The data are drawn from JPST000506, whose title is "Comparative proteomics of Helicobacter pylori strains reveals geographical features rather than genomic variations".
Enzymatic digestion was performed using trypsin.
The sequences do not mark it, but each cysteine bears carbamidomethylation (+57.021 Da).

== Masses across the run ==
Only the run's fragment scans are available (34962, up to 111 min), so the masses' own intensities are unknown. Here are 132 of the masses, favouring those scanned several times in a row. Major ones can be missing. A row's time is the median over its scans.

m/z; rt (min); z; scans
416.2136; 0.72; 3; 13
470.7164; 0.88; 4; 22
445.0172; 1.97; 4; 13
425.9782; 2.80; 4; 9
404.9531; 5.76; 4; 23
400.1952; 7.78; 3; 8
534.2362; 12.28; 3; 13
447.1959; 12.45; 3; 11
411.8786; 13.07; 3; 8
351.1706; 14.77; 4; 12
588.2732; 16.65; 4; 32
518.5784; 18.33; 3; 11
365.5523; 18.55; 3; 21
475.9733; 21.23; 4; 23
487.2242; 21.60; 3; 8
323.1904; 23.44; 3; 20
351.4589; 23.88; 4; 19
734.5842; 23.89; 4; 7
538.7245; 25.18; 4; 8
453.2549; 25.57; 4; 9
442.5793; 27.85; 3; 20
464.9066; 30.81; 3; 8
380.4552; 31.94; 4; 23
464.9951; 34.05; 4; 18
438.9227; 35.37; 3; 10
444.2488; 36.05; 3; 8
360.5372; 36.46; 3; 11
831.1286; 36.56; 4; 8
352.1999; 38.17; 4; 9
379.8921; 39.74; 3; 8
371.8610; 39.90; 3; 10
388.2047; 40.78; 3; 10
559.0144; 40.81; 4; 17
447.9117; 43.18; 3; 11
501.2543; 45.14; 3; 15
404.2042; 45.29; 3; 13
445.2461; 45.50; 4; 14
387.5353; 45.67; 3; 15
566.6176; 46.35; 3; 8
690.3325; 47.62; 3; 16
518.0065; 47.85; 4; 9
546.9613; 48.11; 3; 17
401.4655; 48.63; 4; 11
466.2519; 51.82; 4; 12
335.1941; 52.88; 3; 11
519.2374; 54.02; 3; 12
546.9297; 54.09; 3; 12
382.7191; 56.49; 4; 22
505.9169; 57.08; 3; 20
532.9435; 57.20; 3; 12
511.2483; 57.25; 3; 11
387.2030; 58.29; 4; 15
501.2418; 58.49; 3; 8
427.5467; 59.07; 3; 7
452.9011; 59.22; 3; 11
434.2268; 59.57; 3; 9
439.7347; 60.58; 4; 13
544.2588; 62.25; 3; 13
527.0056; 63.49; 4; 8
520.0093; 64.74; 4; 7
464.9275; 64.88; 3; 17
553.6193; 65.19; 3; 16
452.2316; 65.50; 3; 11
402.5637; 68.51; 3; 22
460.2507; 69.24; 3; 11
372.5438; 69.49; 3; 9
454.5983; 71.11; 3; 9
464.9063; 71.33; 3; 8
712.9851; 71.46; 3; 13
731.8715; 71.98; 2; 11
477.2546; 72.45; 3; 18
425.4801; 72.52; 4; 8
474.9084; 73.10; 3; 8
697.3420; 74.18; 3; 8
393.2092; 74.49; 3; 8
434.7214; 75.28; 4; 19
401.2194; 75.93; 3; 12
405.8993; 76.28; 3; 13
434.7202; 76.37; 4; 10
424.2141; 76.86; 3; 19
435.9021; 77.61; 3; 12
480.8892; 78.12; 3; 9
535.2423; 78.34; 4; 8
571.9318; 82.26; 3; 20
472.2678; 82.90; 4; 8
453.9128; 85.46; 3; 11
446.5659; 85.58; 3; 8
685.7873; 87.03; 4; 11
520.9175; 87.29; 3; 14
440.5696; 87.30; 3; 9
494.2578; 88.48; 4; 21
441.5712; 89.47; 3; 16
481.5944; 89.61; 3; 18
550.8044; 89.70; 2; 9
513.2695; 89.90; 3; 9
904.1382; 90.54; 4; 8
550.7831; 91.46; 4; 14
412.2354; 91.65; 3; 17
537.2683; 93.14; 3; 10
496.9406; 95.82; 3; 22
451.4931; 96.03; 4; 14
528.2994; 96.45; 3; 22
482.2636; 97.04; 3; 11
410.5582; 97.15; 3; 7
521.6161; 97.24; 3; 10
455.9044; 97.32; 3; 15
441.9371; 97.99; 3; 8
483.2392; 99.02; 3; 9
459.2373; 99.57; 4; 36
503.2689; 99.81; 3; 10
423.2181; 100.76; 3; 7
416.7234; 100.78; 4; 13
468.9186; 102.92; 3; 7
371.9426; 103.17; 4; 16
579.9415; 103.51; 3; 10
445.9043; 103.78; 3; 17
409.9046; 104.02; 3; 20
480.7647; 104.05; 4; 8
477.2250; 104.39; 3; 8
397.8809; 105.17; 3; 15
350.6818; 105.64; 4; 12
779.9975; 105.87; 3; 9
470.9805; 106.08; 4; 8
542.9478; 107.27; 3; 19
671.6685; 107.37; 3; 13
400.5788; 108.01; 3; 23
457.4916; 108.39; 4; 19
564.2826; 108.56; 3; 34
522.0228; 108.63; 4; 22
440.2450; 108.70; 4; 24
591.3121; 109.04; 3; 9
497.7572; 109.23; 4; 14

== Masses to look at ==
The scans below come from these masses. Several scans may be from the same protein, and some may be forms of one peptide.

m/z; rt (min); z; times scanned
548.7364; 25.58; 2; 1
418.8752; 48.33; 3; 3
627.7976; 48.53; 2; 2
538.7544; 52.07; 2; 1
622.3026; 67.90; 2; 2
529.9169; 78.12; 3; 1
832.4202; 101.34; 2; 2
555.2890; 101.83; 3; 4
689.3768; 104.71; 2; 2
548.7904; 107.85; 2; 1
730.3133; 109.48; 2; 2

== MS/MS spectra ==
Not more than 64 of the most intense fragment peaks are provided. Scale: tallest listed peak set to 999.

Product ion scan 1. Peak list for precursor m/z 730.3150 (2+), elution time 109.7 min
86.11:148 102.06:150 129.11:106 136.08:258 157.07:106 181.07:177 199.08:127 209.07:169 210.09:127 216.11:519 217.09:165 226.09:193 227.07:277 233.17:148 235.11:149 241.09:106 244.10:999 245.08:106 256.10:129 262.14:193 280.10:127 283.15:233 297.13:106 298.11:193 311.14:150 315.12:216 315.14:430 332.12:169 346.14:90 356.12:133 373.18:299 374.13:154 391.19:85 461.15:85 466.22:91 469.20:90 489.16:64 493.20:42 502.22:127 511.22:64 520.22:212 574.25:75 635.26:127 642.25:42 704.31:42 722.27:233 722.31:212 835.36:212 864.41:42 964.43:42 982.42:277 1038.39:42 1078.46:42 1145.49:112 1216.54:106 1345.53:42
Ion assignments: y2 = 262.14, b3-NH3 = 298.11, b3 = 315.12, y3-H2O = 373.18, y3 = 391.19, y4-H2O = 502.22, EAYF internal = 511.22, y4 = 520.22, y5 = 635.26, y6 = 722.27, y7 = 835.36, y8-H2O = 964.43, y8 = 982.42, y9 = 1145.49, y10 = 1216.54
Proposed peptide: NEAYFISDEEDK, 99%

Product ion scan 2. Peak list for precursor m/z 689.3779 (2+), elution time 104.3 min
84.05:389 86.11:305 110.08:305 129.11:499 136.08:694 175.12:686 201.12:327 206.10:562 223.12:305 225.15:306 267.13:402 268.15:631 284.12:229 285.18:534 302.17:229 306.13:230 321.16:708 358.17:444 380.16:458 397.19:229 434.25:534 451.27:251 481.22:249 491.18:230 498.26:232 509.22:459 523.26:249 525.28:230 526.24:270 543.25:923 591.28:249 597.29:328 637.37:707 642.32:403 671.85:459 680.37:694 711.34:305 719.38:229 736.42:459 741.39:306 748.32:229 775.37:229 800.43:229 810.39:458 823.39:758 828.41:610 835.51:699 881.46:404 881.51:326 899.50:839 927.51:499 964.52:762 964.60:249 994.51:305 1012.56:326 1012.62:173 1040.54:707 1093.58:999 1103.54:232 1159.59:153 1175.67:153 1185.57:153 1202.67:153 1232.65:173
Ion assignments: imm(R) = 129.11, y2-NH3 = 321.16, b3-NH3 = 397.19, y3 = 451.27, b4 = 543.25, y5 = 637.37, b5 = 642.32, prec-H2O²⁺ = 680.37, b6 = 741.39, y7 = 835.51, y9 = 1093.58, y10-NH3 = 1232.65
Proposed peptide: QREEVVSVLYR, 99%

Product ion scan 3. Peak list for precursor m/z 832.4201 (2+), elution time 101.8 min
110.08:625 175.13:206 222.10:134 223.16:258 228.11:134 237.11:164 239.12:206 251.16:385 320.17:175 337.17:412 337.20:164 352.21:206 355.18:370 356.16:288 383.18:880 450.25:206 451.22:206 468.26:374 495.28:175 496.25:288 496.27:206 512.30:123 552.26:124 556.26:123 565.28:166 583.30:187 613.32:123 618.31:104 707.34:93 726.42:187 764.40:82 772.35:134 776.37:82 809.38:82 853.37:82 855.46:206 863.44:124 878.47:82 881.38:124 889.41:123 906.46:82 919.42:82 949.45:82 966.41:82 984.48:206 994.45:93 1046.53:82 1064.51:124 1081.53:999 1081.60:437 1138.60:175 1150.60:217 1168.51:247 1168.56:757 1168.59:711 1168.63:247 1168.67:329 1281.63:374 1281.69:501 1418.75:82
Ion assignments: a5 = 468.26, b5 = 496.25, y4 = 512.30, b6-H2O = 565.28, y6 = 726.42, b8 = 809.38, y7 = 855.46, y10-H2O = 1150.60, y10 = 1168.59, y11 = 1281.69, y12 = 1418.75
Proposed peptide: SGTHLSPEEITHSIR, 90%

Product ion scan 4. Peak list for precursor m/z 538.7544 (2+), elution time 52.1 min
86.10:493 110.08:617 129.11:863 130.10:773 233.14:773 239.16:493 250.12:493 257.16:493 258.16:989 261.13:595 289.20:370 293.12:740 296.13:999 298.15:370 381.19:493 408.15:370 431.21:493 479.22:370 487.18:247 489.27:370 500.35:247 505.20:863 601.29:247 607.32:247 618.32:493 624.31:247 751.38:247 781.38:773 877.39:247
Ion assignments: y7-NH3²⁺ = 431.21, y4 = 489.27, y5-NH3 = 601.29, y5 = 618.32, y6 = 781.38
Proposed peptide: (-17.03)-QSPYEDVQK, 90%

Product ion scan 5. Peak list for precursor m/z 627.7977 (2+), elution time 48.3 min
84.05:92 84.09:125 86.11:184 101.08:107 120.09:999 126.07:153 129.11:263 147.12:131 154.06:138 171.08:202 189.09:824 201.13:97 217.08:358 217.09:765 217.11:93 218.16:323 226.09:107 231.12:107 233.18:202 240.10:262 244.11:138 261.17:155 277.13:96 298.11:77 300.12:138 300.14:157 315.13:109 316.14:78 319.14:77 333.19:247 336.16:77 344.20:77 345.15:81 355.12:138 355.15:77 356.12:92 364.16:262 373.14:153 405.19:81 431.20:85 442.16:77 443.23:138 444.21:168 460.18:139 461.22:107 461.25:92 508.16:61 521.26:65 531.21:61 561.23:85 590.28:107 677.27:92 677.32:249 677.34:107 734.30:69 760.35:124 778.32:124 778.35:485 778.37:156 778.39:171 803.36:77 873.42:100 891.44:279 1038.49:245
Ion assignments: b2 = 217.08, a3 = 336.16, y4-H2O = 443.23, y4-NH3 = 444.21, y5 = 590.28, y6 = 677.32, y7-H2O = 760.35, y7 = 778.35, y8-H2O = 873.42, y8 = 891.44, y9 = 1038.49
Proposed peptide: SEFLTSEQDAK, 99%

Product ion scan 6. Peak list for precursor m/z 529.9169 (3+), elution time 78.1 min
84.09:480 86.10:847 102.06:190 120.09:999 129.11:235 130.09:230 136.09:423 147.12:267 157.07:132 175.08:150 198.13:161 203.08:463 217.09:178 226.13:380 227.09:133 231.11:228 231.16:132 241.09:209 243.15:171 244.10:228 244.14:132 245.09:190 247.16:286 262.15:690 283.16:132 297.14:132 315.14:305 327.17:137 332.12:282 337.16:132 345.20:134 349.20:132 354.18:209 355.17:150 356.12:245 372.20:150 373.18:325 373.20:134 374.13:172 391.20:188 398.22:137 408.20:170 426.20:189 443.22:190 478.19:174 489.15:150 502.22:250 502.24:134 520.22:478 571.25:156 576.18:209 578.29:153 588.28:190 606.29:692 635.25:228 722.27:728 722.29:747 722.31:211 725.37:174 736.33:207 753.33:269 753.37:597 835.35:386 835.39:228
Against scan 1, this peptide measures about 128.11 Da heavier. The peaks in common include that scan's y4, y5 and y7.
Ion assignments: b3-H2O = 354.18, y3-H2O = 373.18, b4-NH3 = 426.20, b4 = 443.22, y4-H2O = 502.22, y4 = 520.22, a5 = 578.29, b5-H2O = 588.28, b5 = 606.29, y5 = 635.25, y6 = 722.29, b6-NH3 = 736.33, y7 = 835.35
Proposed peptide: KNEAYFISDEEDK, 99%

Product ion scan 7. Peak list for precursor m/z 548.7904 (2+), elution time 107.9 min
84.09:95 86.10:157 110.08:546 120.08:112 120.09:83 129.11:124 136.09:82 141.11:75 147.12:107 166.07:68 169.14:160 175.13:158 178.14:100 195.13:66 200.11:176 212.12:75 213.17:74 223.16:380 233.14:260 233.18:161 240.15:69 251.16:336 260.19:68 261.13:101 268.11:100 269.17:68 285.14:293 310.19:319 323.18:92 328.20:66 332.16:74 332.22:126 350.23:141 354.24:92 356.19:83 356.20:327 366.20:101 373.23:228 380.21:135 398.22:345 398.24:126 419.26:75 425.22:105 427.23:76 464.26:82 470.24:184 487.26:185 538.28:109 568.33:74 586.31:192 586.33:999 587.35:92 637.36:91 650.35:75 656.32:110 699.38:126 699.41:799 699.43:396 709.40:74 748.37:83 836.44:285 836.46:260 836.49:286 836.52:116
Ion assignments: b2 = 261.13, b3 = 332.16, y4 = 538.28, y5 = 637.36, y7 = 836.46
Proposed peptide: M(+15.99)IAQVLDYK, 90%

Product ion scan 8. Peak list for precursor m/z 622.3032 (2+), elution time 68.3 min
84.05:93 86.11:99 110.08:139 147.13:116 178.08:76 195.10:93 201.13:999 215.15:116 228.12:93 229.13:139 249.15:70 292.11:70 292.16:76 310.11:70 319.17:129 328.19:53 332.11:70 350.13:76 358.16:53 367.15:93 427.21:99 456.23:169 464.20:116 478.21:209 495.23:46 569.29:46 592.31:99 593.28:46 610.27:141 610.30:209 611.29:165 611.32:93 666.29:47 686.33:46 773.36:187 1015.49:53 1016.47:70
Ion assignments: y3 = 319.17, b3 = 358.16, y4 = 456.23, y5-H2O = 495.23, y6-NH3 = 593.28, y6 = 610.30, y7 = 773.36, y9 = 1015.49
Proposed peptide: DIEIYPGHGDK, 99%

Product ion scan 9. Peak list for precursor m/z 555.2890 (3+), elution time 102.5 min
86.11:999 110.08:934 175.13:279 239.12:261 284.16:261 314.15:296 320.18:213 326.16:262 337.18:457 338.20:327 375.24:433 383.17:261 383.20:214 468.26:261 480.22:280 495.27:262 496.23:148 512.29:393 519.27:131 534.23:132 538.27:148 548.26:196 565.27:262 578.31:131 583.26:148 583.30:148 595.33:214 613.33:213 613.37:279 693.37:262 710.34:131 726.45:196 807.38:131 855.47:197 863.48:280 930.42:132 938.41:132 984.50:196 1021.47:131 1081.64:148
Ion assignments: y3 = 375.24, b4 = 383.17, y4-NH3 = 495.27, y4 = 512.29, b6-H2O = 565.27, y5-H2O = 595.33, y5 = 613.33, y7 = 855.47, b9 = 938.41, y8 = 984.50
Proposed peptide: SGTHLSPEEITHSIR, 99%

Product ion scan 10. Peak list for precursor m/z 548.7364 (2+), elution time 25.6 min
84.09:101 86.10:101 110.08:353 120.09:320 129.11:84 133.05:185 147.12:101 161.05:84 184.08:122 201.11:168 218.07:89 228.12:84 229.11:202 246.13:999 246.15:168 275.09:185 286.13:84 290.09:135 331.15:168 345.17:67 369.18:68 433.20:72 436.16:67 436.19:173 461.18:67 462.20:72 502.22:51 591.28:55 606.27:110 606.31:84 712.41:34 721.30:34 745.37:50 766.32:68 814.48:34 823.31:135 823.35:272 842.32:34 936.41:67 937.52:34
Ion assignments: a2 = 246.13, b3 = 331.15, y3 = 436.19, y6 = 766.32, y7 = 823.35, y8 = 936.41
Proposed peptide: CIGCGLCEK, 98%

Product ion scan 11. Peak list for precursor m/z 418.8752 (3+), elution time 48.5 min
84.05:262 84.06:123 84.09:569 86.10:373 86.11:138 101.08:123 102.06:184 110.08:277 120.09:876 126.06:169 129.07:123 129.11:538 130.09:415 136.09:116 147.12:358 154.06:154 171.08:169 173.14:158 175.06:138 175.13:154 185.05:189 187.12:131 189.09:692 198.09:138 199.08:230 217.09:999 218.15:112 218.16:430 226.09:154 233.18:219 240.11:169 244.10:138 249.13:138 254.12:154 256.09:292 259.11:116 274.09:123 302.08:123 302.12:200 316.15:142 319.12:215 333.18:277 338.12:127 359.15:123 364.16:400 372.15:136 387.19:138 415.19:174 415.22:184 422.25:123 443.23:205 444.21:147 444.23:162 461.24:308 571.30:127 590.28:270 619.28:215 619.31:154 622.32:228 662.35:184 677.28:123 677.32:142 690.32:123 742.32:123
Ion assignments: y3-NH3 = 316.15, y3 = 333.18, y4-H2O = 443.23, y4-NH3 = 444.21, y4 = 461.24, y5 = 590.28, y6 = 677.32
Proposed peptide: SEFLTSEQDAK, 90%

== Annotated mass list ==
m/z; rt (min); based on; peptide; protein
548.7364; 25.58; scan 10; CIGCGLCEK; nuoI
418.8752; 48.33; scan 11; SEFLTSEQDAK; nuoI
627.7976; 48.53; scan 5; SEFLTSEQDAK; nuoI
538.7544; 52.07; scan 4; (-17.03)-QSPYEDVQK; NADH-quinone oxidoreductase (A0A3N5CQW8)
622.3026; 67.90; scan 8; DIEIYPGHGDK; Metallo-hydrolase (A0AAD1DAY1)
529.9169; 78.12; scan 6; KNEAYFISDEEDK; HP_0664
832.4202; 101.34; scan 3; SGTHLSPEEITHSIR; fur
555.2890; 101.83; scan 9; SGTHLSPEEITHSIR; fur
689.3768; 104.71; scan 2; QREEVVSVLYR; fur
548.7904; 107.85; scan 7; M(+15.99)IAQVLDYK; fcl
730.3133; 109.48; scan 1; NEAYFISDEEDK; HP_0664

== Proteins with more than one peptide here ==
- Scans 1 and 6: 2 peptides of UPF0763 protein HP_0664 (HP_0664, P64663). These scans cover residues 49-61 of its 171 residues.
- Scans 2, 3 and 9: 2 peptides of Ferric uptake regulation protein (fur, O25671). These scans cover residues 28-53 of its 150 residues.
- Scans 5, 10 and 11: 2 peptides of NADH-quinone oxidoreductase subunit I (nuoI, Q9ZJV9). These scans cover residues 82-90 and 156-166 of its 220 residues.